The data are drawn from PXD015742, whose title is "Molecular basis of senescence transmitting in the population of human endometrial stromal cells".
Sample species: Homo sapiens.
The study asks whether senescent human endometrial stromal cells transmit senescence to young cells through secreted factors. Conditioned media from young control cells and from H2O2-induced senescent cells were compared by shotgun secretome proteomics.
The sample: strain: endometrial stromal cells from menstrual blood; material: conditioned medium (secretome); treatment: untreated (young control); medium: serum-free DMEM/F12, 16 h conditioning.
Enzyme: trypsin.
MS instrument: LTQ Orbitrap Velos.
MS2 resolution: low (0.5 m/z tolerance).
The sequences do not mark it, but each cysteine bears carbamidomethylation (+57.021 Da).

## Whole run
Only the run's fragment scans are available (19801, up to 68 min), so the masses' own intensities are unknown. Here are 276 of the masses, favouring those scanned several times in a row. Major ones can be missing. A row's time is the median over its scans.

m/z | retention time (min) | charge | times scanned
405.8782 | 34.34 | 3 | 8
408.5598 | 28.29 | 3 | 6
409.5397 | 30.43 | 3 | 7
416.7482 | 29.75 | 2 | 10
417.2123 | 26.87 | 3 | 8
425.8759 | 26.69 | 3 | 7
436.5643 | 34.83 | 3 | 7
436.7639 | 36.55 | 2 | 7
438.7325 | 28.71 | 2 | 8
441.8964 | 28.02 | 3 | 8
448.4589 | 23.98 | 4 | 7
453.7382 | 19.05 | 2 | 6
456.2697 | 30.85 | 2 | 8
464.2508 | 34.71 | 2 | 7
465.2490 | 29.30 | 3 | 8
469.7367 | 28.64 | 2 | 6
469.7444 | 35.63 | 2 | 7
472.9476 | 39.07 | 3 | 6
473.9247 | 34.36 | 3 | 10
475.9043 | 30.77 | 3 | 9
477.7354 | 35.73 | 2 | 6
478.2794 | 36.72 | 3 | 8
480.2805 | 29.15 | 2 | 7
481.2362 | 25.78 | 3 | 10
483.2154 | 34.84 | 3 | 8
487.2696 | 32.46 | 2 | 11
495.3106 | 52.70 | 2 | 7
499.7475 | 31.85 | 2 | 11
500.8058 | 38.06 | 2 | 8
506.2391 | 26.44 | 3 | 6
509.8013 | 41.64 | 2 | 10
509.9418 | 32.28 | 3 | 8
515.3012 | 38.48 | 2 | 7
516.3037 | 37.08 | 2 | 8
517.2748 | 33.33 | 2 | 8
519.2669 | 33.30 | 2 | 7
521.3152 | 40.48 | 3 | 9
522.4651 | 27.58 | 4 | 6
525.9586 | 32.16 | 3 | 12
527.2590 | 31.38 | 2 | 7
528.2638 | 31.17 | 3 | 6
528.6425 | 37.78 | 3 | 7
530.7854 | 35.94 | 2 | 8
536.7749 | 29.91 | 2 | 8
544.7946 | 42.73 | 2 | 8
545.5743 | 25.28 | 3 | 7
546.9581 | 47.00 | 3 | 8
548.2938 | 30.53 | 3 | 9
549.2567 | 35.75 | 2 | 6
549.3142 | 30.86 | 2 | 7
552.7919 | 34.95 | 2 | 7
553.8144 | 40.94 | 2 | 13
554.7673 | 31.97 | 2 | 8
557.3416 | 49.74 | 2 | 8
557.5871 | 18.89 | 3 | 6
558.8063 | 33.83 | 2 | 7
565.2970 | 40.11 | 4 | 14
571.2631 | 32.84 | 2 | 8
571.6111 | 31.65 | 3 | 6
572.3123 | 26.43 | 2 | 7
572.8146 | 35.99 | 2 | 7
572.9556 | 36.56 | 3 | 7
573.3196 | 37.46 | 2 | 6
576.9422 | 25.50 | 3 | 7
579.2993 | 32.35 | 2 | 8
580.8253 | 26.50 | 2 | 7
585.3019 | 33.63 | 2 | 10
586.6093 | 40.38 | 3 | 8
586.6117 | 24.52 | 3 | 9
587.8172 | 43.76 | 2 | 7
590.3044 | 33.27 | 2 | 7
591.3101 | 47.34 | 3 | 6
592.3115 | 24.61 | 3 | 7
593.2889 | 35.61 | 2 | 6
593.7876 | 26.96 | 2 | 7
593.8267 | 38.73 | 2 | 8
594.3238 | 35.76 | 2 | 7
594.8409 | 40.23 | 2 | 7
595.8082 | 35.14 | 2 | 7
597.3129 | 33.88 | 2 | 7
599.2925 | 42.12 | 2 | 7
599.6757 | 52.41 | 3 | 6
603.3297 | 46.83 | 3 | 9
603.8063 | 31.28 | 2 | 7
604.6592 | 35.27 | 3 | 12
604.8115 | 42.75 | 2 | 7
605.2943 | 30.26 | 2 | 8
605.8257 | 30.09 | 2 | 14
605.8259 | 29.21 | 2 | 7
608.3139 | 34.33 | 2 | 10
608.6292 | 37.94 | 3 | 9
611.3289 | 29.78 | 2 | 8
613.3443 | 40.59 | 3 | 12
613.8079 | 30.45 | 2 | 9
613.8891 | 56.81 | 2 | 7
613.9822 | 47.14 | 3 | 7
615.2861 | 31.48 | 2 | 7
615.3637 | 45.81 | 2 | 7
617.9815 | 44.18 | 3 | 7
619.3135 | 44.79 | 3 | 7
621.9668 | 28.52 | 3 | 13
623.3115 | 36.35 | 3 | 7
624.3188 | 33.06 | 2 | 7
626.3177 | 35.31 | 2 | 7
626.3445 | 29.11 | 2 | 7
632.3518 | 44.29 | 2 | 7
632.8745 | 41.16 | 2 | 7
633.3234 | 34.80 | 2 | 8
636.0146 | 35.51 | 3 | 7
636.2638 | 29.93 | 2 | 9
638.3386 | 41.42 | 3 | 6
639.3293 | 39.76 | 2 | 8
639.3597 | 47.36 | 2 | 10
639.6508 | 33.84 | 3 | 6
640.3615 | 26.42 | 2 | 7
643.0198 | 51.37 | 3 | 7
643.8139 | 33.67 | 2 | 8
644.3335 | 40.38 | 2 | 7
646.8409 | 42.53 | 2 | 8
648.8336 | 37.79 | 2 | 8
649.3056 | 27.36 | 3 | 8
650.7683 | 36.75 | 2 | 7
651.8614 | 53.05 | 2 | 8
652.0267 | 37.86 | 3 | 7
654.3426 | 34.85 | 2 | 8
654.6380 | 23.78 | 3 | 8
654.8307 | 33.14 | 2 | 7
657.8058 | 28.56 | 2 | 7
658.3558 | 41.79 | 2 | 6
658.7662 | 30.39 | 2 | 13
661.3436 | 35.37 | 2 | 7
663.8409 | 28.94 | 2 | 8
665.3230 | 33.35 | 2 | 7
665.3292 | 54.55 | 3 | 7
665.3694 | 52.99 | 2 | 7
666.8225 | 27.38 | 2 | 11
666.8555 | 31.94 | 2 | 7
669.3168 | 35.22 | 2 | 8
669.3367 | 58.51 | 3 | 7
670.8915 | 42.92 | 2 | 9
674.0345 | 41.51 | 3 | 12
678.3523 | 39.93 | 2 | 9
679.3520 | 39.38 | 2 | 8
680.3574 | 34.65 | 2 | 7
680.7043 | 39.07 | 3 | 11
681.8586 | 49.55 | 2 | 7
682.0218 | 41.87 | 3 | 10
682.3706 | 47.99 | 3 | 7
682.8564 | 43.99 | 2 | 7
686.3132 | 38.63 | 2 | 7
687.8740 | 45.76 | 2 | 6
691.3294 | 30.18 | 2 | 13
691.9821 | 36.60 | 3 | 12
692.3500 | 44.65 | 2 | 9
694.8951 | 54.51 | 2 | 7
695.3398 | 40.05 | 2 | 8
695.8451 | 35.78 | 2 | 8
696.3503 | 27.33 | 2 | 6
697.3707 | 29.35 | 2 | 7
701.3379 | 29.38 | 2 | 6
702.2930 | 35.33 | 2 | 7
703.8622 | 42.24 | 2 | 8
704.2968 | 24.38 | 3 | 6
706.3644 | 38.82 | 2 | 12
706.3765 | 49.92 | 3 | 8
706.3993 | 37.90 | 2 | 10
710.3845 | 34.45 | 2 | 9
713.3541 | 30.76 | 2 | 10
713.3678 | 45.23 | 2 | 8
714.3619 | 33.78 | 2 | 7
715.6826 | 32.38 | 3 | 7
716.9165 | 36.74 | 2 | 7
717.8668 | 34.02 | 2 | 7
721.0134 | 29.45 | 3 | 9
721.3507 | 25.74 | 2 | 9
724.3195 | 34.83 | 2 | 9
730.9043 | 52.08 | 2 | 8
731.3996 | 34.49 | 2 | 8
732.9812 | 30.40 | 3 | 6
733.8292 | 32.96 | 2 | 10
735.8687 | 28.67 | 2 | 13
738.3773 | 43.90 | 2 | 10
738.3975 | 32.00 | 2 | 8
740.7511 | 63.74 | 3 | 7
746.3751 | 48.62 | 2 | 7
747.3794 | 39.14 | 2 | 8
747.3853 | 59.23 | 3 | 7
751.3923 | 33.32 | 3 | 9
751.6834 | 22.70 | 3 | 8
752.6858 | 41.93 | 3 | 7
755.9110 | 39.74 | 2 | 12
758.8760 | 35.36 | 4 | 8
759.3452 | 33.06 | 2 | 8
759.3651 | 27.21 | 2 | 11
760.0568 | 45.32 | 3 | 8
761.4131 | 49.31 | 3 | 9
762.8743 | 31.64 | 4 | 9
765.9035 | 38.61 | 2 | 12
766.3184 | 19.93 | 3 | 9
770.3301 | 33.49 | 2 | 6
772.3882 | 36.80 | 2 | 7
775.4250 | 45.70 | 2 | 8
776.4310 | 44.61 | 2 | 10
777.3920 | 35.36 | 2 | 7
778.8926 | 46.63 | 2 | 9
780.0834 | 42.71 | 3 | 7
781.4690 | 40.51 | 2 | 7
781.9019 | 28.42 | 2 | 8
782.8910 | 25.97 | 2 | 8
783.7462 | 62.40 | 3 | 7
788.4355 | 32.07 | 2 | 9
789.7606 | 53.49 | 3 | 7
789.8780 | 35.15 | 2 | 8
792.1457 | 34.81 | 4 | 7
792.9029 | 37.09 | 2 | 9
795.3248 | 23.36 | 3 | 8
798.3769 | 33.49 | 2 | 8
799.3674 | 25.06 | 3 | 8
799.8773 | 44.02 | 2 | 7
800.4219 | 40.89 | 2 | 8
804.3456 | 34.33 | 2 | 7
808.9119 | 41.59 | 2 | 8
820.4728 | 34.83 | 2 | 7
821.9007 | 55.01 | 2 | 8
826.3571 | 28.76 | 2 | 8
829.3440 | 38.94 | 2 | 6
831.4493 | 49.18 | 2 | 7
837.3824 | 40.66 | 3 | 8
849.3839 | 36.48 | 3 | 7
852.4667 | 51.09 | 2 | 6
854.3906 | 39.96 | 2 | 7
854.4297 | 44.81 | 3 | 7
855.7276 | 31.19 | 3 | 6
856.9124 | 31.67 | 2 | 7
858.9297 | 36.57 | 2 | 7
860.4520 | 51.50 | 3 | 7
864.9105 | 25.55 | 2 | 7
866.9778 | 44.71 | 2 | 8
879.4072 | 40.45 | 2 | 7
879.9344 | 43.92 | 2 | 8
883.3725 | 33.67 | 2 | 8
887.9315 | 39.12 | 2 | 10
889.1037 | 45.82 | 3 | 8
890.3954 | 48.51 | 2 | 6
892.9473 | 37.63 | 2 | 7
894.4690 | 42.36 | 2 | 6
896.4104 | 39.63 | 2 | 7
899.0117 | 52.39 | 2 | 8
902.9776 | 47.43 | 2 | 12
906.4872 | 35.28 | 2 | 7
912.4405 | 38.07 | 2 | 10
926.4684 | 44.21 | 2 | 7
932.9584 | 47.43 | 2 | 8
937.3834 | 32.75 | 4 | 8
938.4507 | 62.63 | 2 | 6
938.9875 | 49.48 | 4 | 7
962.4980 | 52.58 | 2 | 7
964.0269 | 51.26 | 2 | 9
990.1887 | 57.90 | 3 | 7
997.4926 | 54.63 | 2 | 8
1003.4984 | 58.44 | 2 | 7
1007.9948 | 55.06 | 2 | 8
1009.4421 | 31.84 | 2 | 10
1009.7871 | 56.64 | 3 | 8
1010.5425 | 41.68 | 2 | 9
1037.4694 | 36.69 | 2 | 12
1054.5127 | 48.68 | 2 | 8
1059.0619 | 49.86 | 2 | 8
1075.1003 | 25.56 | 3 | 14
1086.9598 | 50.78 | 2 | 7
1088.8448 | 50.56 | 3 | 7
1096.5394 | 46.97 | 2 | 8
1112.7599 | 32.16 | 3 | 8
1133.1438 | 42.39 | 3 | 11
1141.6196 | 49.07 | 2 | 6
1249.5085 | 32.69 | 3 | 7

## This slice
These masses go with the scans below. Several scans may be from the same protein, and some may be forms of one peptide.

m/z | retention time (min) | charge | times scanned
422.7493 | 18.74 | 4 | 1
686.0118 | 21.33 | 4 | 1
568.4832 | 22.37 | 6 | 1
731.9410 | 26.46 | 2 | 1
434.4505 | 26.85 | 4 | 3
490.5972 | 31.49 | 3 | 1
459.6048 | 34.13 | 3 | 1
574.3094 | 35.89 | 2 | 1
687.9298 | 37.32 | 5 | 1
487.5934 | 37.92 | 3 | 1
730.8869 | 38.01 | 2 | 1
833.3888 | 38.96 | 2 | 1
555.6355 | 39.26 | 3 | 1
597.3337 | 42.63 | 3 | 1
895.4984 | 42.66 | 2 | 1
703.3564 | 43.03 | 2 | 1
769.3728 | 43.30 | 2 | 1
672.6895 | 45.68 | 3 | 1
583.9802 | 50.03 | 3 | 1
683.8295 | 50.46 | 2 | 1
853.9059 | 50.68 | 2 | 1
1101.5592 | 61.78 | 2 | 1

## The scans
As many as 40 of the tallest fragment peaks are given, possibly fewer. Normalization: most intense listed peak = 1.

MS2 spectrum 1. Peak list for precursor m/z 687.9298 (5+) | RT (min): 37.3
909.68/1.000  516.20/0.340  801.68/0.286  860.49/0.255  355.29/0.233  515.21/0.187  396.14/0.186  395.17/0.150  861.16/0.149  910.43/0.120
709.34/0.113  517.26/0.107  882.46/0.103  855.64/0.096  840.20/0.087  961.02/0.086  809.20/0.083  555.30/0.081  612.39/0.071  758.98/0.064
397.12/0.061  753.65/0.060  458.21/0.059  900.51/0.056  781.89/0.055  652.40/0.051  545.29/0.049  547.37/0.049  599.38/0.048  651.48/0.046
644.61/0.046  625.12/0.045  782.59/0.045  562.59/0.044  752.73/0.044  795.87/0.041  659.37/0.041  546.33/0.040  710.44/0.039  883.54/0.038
Fragment ions:
mz,ion
709.34,b13 2+
Candidate: SAGESFMICGTLYVTNSHLTGAKVYYSYSTK [toss-up, 60%]
Protein: Noelin-3 (OLFM3, Q96PB7), if the peptide is right

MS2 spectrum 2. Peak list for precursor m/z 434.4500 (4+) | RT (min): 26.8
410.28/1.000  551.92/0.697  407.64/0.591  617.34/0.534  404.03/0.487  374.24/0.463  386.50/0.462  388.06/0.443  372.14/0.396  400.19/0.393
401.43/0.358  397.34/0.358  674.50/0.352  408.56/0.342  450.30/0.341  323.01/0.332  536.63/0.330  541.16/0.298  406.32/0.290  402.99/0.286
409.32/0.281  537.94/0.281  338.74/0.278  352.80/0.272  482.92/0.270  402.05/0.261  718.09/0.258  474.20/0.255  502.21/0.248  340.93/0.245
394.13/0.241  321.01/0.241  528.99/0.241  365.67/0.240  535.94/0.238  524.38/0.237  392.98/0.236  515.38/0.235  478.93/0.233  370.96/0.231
Fragment ions:
mz,ion
321.01,y8 3+
388.06,y3
478.93,b8-H2O 2+
674.50,b11 2+
Candidate: QEEEMQAKEDELQK [long shot, 35%]
Protein: Myosin-11 (MYH11, P35749), if the peptide is right

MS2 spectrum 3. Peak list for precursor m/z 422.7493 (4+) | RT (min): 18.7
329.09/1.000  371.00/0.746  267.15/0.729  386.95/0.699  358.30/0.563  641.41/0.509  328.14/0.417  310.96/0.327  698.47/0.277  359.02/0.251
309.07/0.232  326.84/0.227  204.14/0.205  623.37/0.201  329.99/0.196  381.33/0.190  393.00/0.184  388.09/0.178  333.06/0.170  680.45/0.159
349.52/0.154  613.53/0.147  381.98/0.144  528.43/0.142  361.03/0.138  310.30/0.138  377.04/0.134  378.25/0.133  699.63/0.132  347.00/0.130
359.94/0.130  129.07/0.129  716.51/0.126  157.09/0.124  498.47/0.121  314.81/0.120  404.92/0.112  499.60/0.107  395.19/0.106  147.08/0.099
Fragment ions:
mz,ion
129.07,y1-H2O or b3 2+
147.08,y1
328.14,b4
359.02,b8 2+
386.95,b9 2+
716.51,b8 or y14 2+
Candidate: KAGAALGFGTDNVILIK [very likely, 90%]
Protein: Glutamate decarboxylase 1 (GAD1, Q99259)

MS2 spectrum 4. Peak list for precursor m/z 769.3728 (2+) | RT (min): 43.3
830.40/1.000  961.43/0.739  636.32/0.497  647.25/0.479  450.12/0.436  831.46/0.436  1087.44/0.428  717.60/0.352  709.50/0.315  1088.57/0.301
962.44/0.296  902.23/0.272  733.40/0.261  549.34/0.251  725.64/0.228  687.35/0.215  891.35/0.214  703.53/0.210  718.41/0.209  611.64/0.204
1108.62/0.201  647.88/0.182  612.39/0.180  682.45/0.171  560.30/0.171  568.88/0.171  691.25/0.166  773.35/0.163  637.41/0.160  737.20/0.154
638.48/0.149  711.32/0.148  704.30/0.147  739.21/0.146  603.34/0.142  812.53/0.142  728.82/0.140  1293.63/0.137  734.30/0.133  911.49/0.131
Fragment ions:
mz,ion
450.12,y3
549.34,y4
560.30,b5-NH3
636.32,y5
637.41,y5 iso1
647.25,y11 2+
682.45,b12 2+
691.25,b6-NH3
773.35,y6
830.40,y7
831.46,y7 iso1
902.23,b8
961.43,y8
962.44,y8 iso1
1108.62,y9
1293.63,y11
Candidate: MLANFMGHSVFQR [near certain, 99%]
Protein: Thyrotropin-releasing hormone-degrading ectoenzyme (TRHDE, Q9UKU6)

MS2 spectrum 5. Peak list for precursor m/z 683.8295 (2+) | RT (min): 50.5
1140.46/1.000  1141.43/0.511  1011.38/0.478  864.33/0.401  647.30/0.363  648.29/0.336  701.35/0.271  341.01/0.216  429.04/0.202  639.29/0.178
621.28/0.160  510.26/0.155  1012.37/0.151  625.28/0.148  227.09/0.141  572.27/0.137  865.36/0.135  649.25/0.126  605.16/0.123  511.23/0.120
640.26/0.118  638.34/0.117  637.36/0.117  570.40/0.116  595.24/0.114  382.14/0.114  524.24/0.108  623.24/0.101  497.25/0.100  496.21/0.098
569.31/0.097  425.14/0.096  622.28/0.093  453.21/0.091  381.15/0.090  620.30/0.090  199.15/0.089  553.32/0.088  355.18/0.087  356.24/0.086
Fragment ions:
mz,ion
199.15,a2
227.09,b2
572.27,y4
638.34,a5
701.35,y5
864.33,y6
865.36,y6 iso1
1011.38,y7
1012.37,y7 iso1
1140.46,y8
1141.43,y8 iso1
Candidate: LIEFYEDYFK [near certain, 99%]
Protein: Thyrotropin-releasing hormone-degrading ectoenzyme (TRHDE, Q9UKU6)

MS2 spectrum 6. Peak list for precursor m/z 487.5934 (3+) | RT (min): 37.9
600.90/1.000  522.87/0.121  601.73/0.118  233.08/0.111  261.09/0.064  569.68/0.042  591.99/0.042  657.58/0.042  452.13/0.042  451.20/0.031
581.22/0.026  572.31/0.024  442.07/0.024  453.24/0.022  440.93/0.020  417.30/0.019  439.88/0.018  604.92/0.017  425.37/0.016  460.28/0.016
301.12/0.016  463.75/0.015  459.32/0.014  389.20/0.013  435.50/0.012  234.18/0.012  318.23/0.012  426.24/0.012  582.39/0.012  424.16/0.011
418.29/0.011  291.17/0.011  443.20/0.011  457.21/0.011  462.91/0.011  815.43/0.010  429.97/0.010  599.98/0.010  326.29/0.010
Fragment ions:
mz,ion
233.08,a2
261.09,b2
440.93,b8 2+
522.87,y9 2+
572.31,y10 2+
581.22,y5
582.39,y5 iso1
591.99,y11-H2O 2+
600.90,y11 2+
657.58,y12 2+
Candidate: FLGVTQFSPTHAR [near certain, 99%]
Protein: Thyrotropin-releasing hormone-degrading ectoenzyme (TRHDE, Q9UKU6)

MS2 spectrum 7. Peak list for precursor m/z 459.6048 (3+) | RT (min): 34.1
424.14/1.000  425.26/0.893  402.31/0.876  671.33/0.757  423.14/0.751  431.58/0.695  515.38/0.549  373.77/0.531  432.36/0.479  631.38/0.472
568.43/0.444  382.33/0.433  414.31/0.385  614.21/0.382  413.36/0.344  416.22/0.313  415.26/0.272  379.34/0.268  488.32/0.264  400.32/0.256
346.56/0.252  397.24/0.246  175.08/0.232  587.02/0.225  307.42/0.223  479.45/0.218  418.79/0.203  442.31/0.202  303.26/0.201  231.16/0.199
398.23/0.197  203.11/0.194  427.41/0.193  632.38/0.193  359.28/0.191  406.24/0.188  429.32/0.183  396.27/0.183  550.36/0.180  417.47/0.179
Fragment ions:
mz,ion
175.08,y1
303.26,y2
346.56,b7 2+
382.33,b8 2+
402.31,y3
431.58,b9 2+
488.32,b10 2+
515.38,y4
568.43,y11 2+
614.21,y5
Candidate: QIPAPQGAVLVQR [near certain, 99%]
Protein: Metastasis-suppressor KiSS-1 (KISS1, Q15726)

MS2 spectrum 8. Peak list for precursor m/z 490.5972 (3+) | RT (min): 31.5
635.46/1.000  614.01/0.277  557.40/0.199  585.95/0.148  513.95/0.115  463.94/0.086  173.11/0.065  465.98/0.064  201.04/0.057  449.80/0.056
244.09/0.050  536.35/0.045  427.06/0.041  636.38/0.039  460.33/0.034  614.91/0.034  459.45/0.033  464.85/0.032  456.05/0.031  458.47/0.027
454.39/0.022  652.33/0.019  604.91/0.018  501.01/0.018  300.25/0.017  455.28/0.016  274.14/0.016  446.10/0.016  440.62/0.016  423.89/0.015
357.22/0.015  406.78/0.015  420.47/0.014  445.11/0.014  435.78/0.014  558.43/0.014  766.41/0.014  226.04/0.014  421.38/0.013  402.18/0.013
Fragment ions:
mz,ion
173.11,a2
201.04,b2
460.33,b9-H2O 2+
536.35,y10 2+
585.95,y11 2+
635.46,y12 2+
Candidate: TVVVAAHCVTDLGK [very likely, 90%]
Protein: Inactive serine protease PAMR1 (PAMR1, Q6UXH9)

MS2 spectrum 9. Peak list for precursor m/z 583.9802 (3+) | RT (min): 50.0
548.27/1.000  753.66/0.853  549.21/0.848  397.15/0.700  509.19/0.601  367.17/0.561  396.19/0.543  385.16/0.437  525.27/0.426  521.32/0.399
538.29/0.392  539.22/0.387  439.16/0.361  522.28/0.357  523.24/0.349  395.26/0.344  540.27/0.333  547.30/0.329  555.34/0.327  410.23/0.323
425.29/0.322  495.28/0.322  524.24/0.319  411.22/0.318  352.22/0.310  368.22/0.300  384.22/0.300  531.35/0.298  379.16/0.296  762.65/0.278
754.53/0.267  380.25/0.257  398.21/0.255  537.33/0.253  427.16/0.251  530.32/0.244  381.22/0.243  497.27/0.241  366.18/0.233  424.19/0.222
Fragment ions:
mz,ion
424.19,b8 2+
538.29,b10 2+
762.65,y14 2+
Candidate: LISGVTEFLNTEGELK [toss-up, 60%]
Protein: Thyrotropin-releasing hormone-degrading ectoenzyme (TRHDE, Q9UKU6), if the peptide is right

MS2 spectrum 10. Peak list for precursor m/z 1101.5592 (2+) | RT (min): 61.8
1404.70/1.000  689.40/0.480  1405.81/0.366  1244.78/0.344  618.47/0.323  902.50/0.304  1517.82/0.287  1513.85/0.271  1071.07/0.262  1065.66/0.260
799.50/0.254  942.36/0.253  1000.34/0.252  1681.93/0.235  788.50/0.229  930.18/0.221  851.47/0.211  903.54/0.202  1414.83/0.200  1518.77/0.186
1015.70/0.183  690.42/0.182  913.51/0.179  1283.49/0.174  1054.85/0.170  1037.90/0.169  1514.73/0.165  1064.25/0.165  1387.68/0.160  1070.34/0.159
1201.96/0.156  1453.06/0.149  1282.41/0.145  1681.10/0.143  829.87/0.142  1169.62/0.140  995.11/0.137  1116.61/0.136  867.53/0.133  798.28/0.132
Fragment ions:
mz,ion
618.47,y6
689.40,y7
690.42,y7 iso1
788.50,y8
798.28,b7
902.50,y9
903.54,y9 iso1
1015.70,y10
1116.61,y11
1169.62,b10-H2O
1244.78,y12
1283.49,b11-NH3
1387.68,y13-NH3
1404.70,y13
1405.81,y13 iso1
1414.83,b12
1513.85,b13
1514.73,b13 iso1
1517.82,y14
1518.77,y14 iso1
1681.10,y15
Candidate: SDVGYYICQTLNVAGSIITK [near certain, 99%]
Protein: Roundabout homolog 1 (ROBO1, Q9Y6N7)

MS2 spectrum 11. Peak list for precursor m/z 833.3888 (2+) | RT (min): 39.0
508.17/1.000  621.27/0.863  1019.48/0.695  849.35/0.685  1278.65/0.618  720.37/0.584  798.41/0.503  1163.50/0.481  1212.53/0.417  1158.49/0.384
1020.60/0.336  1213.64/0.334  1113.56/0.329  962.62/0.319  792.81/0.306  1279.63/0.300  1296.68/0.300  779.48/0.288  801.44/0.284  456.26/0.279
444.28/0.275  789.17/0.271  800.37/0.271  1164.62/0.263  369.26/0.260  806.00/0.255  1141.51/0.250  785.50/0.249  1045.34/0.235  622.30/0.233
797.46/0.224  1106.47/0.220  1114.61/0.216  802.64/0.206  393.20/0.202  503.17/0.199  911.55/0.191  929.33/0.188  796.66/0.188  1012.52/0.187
Fragment ions:
mz,ion
393.20,y3
503.17,b4
508.17,y4
621.27,y5
622.30,y5 iso1
720.37,y6
800.37,b8-NH3
849.35,y7
929.33,b9-NH3
962.62,y8
1019.48,y9
1020.60,y9 iso1
1045.34,b10
1106.47,y10
1141.51,b11-NH3
1158.49,b11
1163.50,y11
1164.62,y11 iso1
1278.65,y12
1279.63,y12 iso1
Candidate: CNLDGSGLEVIDAM[+15.9949]R [very likely, 90%]
Protein: Prolow-density lipoprotein receptor-related protein 1 (LRP1, Q07954)

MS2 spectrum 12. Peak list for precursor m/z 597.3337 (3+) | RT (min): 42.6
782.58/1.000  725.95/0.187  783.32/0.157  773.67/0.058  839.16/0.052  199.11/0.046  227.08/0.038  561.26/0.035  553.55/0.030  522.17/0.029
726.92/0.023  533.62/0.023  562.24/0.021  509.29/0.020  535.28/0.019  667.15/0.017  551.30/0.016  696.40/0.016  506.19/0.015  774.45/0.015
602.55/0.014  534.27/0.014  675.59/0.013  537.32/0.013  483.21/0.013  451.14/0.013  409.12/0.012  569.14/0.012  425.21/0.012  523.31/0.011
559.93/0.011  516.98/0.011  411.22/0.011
Fragment ions:
mz,ion
199.11,a2
227.08,b2
522.17,y13 3+
725.95,y12 2+
773.67,y13-H2O 2+
782.58,y13 2+
839.16,y14 2+
Candidate: IIITQQHFIYDISAK [near certain, 99%]
Protein: Thyrotropin-releasing hormone-degrading ectoenzyme (TRHDE, Q9UKU6)

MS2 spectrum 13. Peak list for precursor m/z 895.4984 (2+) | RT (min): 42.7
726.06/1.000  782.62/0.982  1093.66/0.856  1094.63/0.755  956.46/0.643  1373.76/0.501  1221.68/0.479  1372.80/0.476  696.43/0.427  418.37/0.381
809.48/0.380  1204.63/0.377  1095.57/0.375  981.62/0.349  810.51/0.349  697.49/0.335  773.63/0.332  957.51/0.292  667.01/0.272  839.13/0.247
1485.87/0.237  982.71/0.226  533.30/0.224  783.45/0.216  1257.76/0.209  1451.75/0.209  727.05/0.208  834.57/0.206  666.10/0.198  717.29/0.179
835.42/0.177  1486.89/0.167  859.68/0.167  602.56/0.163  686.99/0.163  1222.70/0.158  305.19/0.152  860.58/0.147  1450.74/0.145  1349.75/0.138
Same neutral mass as scan 12, at another charge and at about the same time. The peaks in common include scan 12's y12 2+, y13 2+ and y14 2+.
Fragment ions:
mz,ion
305.19,y3
418.37,y4
533.30,y5
602.56,y10-H2O 2+
686.99,b11 2+
696.43,y6
726.06,y12 2+
782.62,y13 2+
809.48,y7
834.57,b7
839.13,y14 2+
956.46,y8
957.51,y8 iso1
981.62,b8
982.71,b8 iso1
1093.66,y9
1204.63,y10-NH3
1221.68,y10
1222.70,y10 iso1
1257.76,b10
1349.75,y11
1372.80,b11
1373.76,b11 iso1
1450.74,y12
1485.87,b12
1486.89,b12 iso1
Candidate: IIITQQHFIYDISAK [near certain, 99%]
Protein: Thyrotropin-releasing hormone-degrading ectoenzyme (TRHDE, Q9UKU6)

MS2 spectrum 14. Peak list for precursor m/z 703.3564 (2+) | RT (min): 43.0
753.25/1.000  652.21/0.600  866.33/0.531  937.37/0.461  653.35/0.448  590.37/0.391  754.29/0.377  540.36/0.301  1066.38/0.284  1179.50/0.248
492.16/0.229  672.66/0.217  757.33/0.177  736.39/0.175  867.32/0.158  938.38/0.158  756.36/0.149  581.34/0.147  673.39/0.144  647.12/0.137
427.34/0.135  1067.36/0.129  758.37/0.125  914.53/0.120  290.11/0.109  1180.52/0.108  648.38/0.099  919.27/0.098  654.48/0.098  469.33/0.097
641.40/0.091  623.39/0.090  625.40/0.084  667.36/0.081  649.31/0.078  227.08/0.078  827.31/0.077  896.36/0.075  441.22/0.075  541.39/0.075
Fragment ions:
mz,ion
227.08,b2
290.11,y2
441.22,a4
469.33,b4 or y8 2+
492.16,y4
540.36,b5
541.39,b5 iso1
581.34,y10-H2O 2+
590.37,y10 2+
625.40,a6
647.12,y11 2+
652.21,y5
736.39,b7-H2O
753.25,y6
754.29,y6 iso1
866.33,y7
867.32,y7 iso1
896.36,b8-H2O
914.53,b8
919.27,y8-H2O
937.37,y8
938.38,y8 iso1
1066.38,y9
1067.36,y9 iso1
1179.50,y10
1180.52,y10 iso1
Candidate: ILLEALTCSDDR [near certain, 99%]
Protein: Thyrotropin-releasing hormone-degrading ectoenzyme (TRHDE, Q9UKU6)

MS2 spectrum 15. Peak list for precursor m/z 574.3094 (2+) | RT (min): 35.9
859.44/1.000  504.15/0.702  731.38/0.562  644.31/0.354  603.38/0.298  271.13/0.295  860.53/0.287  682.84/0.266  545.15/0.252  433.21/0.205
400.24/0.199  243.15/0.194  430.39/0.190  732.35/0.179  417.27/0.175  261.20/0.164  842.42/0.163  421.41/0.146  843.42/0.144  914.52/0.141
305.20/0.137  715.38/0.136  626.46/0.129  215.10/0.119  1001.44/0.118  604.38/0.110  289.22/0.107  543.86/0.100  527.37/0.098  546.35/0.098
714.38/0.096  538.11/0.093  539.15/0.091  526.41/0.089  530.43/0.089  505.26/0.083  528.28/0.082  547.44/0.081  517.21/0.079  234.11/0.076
Fragment ions:
mz,ion
243.15,y2-H2O
261.20,y2
417.27,y3 or b4
504.15,b5
505.26,b5 iso1
527.37,y4-H2O
545.15,y4
603.38,b6
604.38,b6 iso1
644.31,y5
714.38,b7-NH3 or y6-NH3
731.38,y6
732.35,y6 iso1
842.42,y7-H2O
859.44,a8
1001.44,b9
Candidate: TVSESVQRNK [near certain, 99%]
Protein: T-cell activation Rho GTPase-activating protein (TAGAP, Q8N103)

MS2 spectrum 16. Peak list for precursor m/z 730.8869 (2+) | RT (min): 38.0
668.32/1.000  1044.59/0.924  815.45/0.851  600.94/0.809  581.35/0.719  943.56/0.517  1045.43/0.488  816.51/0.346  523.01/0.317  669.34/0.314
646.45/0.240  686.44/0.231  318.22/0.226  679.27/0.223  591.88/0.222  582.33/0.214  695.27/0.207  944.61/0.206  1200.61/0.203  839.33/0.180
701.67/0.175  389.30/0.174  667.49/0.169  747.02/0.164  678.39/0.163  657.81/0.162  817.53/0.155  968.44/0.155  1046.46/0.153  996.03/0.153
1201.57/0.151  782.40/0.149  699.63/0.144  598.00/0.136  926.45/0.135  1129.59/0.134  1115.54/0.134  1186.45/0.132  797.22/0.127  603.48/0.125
Same neutral mass as scan 6, in a different charge state and at about the same time. The peaks in common include that scan's y5, y9 2+ and y11 2+.
Fragment ions:
mz,ion
318.22,b3
389.30,a4
523.01,y9 2+
581.35,y5
582.33,y5 iso1
591.88,y11-H2O 2+
600.94,y11 2+
646.45,b6
668.32,y6
669.34,y6 iso1
815.45,y7
816.51,y7 iso1
926.45,y8-NH3
943.56,y8
944.61,y8 iso1
1044.59,y9
1045.43,y9 iso1
1200.61,y11
1201.57,y11 iso1
Candidate: FLGVTQFSPTHAR [near certain, 99%]
Protein: Thyrotropin-releasing hormone-degrading ectoenzyme (TRHDE, Q9UKU6)

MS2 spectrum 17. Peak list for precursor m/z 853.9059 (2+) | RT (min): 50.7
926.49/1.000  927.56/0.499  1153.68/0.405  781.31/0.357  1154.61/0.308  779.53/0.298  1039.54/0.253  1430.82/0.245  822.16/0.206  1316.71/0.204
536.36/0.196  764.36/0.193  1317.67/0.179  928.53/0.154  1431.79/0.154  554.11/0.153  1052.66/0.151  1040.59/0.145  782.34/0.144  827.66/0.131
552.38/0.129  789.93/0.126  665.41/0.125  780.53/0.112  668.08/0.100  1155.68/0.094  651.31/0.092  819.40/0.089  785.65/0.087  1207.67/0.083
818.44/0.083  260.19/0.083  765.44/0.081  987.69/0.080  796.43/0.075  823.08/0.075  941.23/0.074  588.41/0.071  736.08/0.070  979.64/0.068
Fragment ions:
mz,ion
260.19,y2
536.36,y4
554.11,b4
651.31,b5-NH3
665.41,y5
764.36,b6-NH3
765.44,b6-NH3 iso1
779.53,y6
781.31,b6
782.34,b6 iso1
926.49,y7
927.56,y7 iso1
1039.54,y8
1040.59,y8 iso1
1153.68,y9
1154.61,y9 iso1
1316.71,y10
1317.67,y10 iso1
1430.82,y11
1431.79,y11 iso1
Candidate: M[+15.9949]ENYNIFNEYILK [near certain, 99%]
Protein: Thyrotropin-releasing hormone-degrading ectoenzyme (TRHDE, Q9UKU6)

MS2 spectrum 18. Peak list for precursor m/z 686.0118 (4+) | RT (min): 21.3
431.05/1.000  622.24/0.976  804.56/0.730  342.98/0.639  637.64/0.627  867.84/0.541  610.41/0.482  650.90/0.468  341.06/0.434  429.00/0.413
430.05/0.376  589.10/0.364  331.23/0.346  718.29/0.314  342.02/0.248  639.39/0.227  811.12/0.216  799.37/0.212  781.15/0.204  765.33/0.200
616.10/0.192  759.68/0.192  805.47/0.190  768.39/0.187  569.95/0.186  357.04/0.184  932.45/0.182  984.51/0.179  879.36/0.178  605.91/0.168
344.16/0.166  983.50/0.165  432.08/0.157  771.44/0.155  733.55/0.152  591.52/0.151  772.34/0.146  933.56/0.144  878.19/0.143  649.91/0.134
Fragment ions:
mz,ion
331.23,y3
357.04,b3-NH3
431.05,b4
432.08,b4 iso1
622.24,b15 3+
718.29,y6
804.56,b19 3+
811.12,b13 2+
867.84,b14 2+
878.19,y7
932.45,b15 2+
983.50,y15 2+
Candidate: RCGGNCACCLHNCNECQCVPSK [very likely, 90%]
Protein: Platelet-derived growth factor C (PDGFC, Q9NRA1)

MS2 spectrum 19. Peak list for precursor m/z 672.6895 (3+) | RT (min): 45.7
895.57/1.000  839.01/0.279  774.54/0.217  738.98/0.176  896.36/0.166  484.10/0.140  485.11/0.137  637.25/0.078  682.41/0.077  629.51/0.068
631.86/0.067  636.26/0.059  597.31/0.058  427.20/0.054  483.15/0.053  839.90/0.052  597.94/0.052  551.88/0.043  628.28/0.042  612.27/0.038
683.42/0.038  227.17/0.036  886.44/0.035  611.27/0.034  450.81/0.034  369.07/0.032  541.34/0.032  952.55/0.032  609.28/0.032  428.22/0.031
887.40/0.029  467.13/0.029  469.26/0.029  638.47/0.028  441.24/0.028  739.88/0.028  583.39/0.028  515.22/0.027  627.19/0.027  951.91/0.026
Against scan 14, this peptide measures about 610.35 Da heavier. Shared peaks include scan 14's b2. Shifted by that mass, divided by the ion's charge: that scan's y10 2+ to 895.57 (y15 2+ here), y11 2+ to 951.91 (y16 2+ here).
Fragment ions:
mz,ion
227.17,b2
469.26,b4
515.22,y4
551.88,y9 2+
629.51,y5
631.86,y10 2+
682.41,y11 2+
738.98,y12 2+
774.54,y13 2+
839.01,y14 2+
895.57,y15 2+
951.91,y16 2+
Candidate: ILLEALTCSDDRNLLNR [near certain, 99%]
Protein: Thyrotropin-releasing hormone-degrading ectoenzyme (TRHDE, Q9UKU6)

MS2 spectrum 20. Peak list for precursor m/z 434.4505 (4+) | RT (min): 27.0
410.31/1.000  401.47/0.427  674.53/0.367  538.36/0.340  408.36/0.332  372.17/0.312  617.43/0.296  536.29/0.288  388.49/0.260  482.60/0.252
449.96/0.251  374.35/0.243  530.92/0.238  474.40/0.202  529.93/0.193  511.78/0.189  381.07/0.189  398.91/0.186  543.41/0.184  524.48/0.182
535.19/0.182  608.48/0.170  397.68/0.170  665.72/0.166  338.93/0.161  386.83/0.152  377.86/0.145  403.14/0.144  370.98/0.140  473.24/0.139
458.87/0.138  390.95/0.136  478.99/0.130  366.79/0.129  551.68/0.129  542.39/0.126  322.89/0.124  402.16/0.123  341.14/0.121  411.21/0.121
Fragment ions:
mz,ion
674.53,b11 2+
Candidate: QEEEMQAKEDELQK [very likely, 85%]
Protein: Myosin-11 (MYH11, P35749)

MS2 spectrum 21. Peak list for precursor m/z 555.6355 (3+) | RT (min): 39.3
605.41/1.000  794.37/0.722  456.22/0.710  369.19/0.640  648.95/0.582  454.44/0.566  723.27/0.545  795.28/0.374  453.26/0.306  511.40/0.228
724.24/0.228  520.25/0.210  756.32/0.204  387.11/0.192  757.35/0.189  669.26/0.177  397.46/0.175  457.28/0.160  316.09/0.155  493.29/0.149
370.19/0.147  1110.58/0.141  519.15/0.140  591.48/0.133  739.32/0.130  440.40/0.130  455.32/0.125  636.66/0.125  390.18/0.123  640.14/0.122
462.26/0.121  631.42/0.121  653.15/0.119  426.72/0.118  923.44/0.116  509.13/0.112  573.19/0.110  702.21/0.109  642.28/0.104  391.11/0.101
Fragment ions:
mz,ion
369.19,y3
370.19,y3 iso1
453.26,b5
456.22,y4
457.28,y4 iso1
605.41,b12 2+
648.95,b13 2+
669.26,y6
1110.58,b11
Candidate: PAQGVVTTLENVSPPR [very likely, 90%]

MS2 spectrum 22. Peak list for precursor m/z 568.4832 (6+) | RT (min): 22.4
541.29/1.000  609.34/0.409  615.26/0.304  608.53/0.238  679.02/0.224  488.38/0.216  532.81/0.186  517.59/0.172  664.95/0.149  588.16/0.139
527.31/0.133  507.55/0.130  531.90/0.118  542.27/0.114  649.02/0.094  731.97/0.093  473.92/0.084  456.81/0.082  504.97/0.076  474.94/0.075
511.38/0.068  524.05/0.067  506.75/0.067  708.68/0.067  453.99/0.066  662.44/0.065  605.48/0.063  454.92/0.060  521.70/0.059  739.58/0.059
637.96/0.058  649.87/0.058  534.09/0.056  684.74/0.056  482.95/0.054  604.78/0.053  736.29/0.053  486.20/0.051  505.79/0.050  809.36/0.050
Fragment ions:
mz,ion
608.53,y12 2+
Candidate: GLLGGVAHTLQKTLQTTISAVTWAPAAVLGM[+15.9949]AGR [toss-up, 60%]
Protein: Perilipin-1 (PLIN1, O60240), if the peptide is right

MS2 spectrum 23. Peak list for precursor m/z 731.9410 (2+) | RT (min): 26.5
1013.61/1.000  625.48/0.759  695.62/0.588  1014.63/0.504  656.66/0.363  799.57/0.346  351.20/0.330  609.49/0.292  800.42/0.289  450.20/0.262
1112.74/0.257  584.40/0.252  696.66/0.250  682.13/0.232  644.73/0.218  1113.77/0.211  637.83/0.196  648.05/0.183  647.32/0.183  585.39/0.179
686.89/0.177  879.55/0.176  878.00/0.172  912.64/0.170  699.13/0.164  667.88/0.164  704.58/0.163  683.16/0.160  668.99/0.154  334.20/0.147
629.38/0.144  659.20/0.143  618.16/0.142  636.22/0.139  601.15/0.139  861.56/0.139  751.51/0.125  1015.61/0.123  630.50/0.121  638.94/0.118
Fragment ions:
mz,ion
334.20,b3-NH3
351.20,b3
450.20,b4
584.40,y5
609.49,b11 2+
625.48,y11 2+
647.32,b6-NH3
751.51,b7
799.57,y7
861.56,b8-H2O
879.55,b8
912.64,y8
1013.61,y9
1014.63,y9 iso1
1112.74,y10
1113.77,y10 iso1
Candidate: VNHVTLSQPKIVK [near certain, 99%]
Protein: Beta-2-microglobulin (B2M, P61769)

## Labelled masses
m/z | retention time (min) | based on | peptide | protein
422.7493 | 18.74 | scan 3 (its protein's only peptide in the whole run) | KAGAALGFGTDNVILIK | GAD1 (rests on one peptide)
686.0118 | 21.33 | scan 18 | RCGGNCACCLHNCNECQCVPSK | PDGFC
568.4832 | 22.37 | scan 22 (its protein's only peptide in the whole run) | GLLGGVAHTLQKTLQTTISAVTWAPAAVLGM[+15.9949]AGR (uncertain) | PLIN1, if the peptide is right (rests on one peptide)
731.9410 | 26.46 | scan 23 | VNHVTLSQPKIVK | B2M
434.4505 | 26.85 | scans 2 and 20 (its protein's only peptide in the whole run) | QEEEMQAKEDELQK | MYH11 (rests on one peptide)
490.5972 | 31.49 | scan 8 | TVVVAAHCVTDLGK | PAMR1
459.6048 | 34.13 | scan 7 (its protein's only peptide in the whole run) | QIPAPQGAVLVQR | KISS1 (rests on one peptide)
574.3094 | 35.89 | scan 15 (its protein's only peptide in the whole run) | TVSESVQRNK | TAGAP (rests on one peptide)
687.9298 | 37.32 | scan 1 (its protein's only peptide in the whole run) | SAGESFMICGTLYVTNSHLTGAKVYYSYSTK (uncertain) | OLFM3, if the peptide is right (rests on one peptide)
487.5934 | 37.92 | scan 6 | FLGVTQFSPTHAR | TRHDE
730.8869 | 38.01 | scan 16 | FLGVTQFSPTHAR | TRHDE
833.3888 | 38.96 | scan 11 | CNLDGSGLEVIDAM[+15.9949]R | LRP1
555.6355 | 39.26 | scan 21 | PAQGVVTTLENVSPPR | -
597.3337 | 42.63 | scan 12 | IIITQQHFIYDISAK | TRHDE
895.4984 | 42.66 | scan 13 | IIITQQHFIYDISAK | TRHDE
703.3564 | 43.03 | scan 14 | ILLEALTCSDDR | TRHDE
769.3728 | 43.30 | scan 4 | MLANFMGHSVFQR | TRHDE
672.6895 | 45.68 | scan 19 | ILLEALTCSDDRNLLNR | TRHDE
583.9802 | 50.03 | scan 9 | LISGVTEFLNTEGELK (uncertain) | TRHDE, if the peptide is right
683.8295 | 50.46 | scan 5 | LIEFYEDYFK | TRHDE
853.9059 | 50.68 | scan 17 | M[+15.9949]ENYNIFNEYILK | TRHDE
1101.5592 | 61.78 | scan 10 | SDVGYYICQTLNVAGSIITK | ROBO1

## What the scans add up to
- Scans 4, 5, 6, 12, 13, 14, 16, 17 and 19: 7 peptides of Thyrotropin-releasing hormone-degrading ectoenzyme (TRHDE, Q9UKU6). These scans cover residues 306-318, 421-430, 581-593, 657-671, 816-828 and 932-948 of its 1069 residues. Scan 9 may belong here too.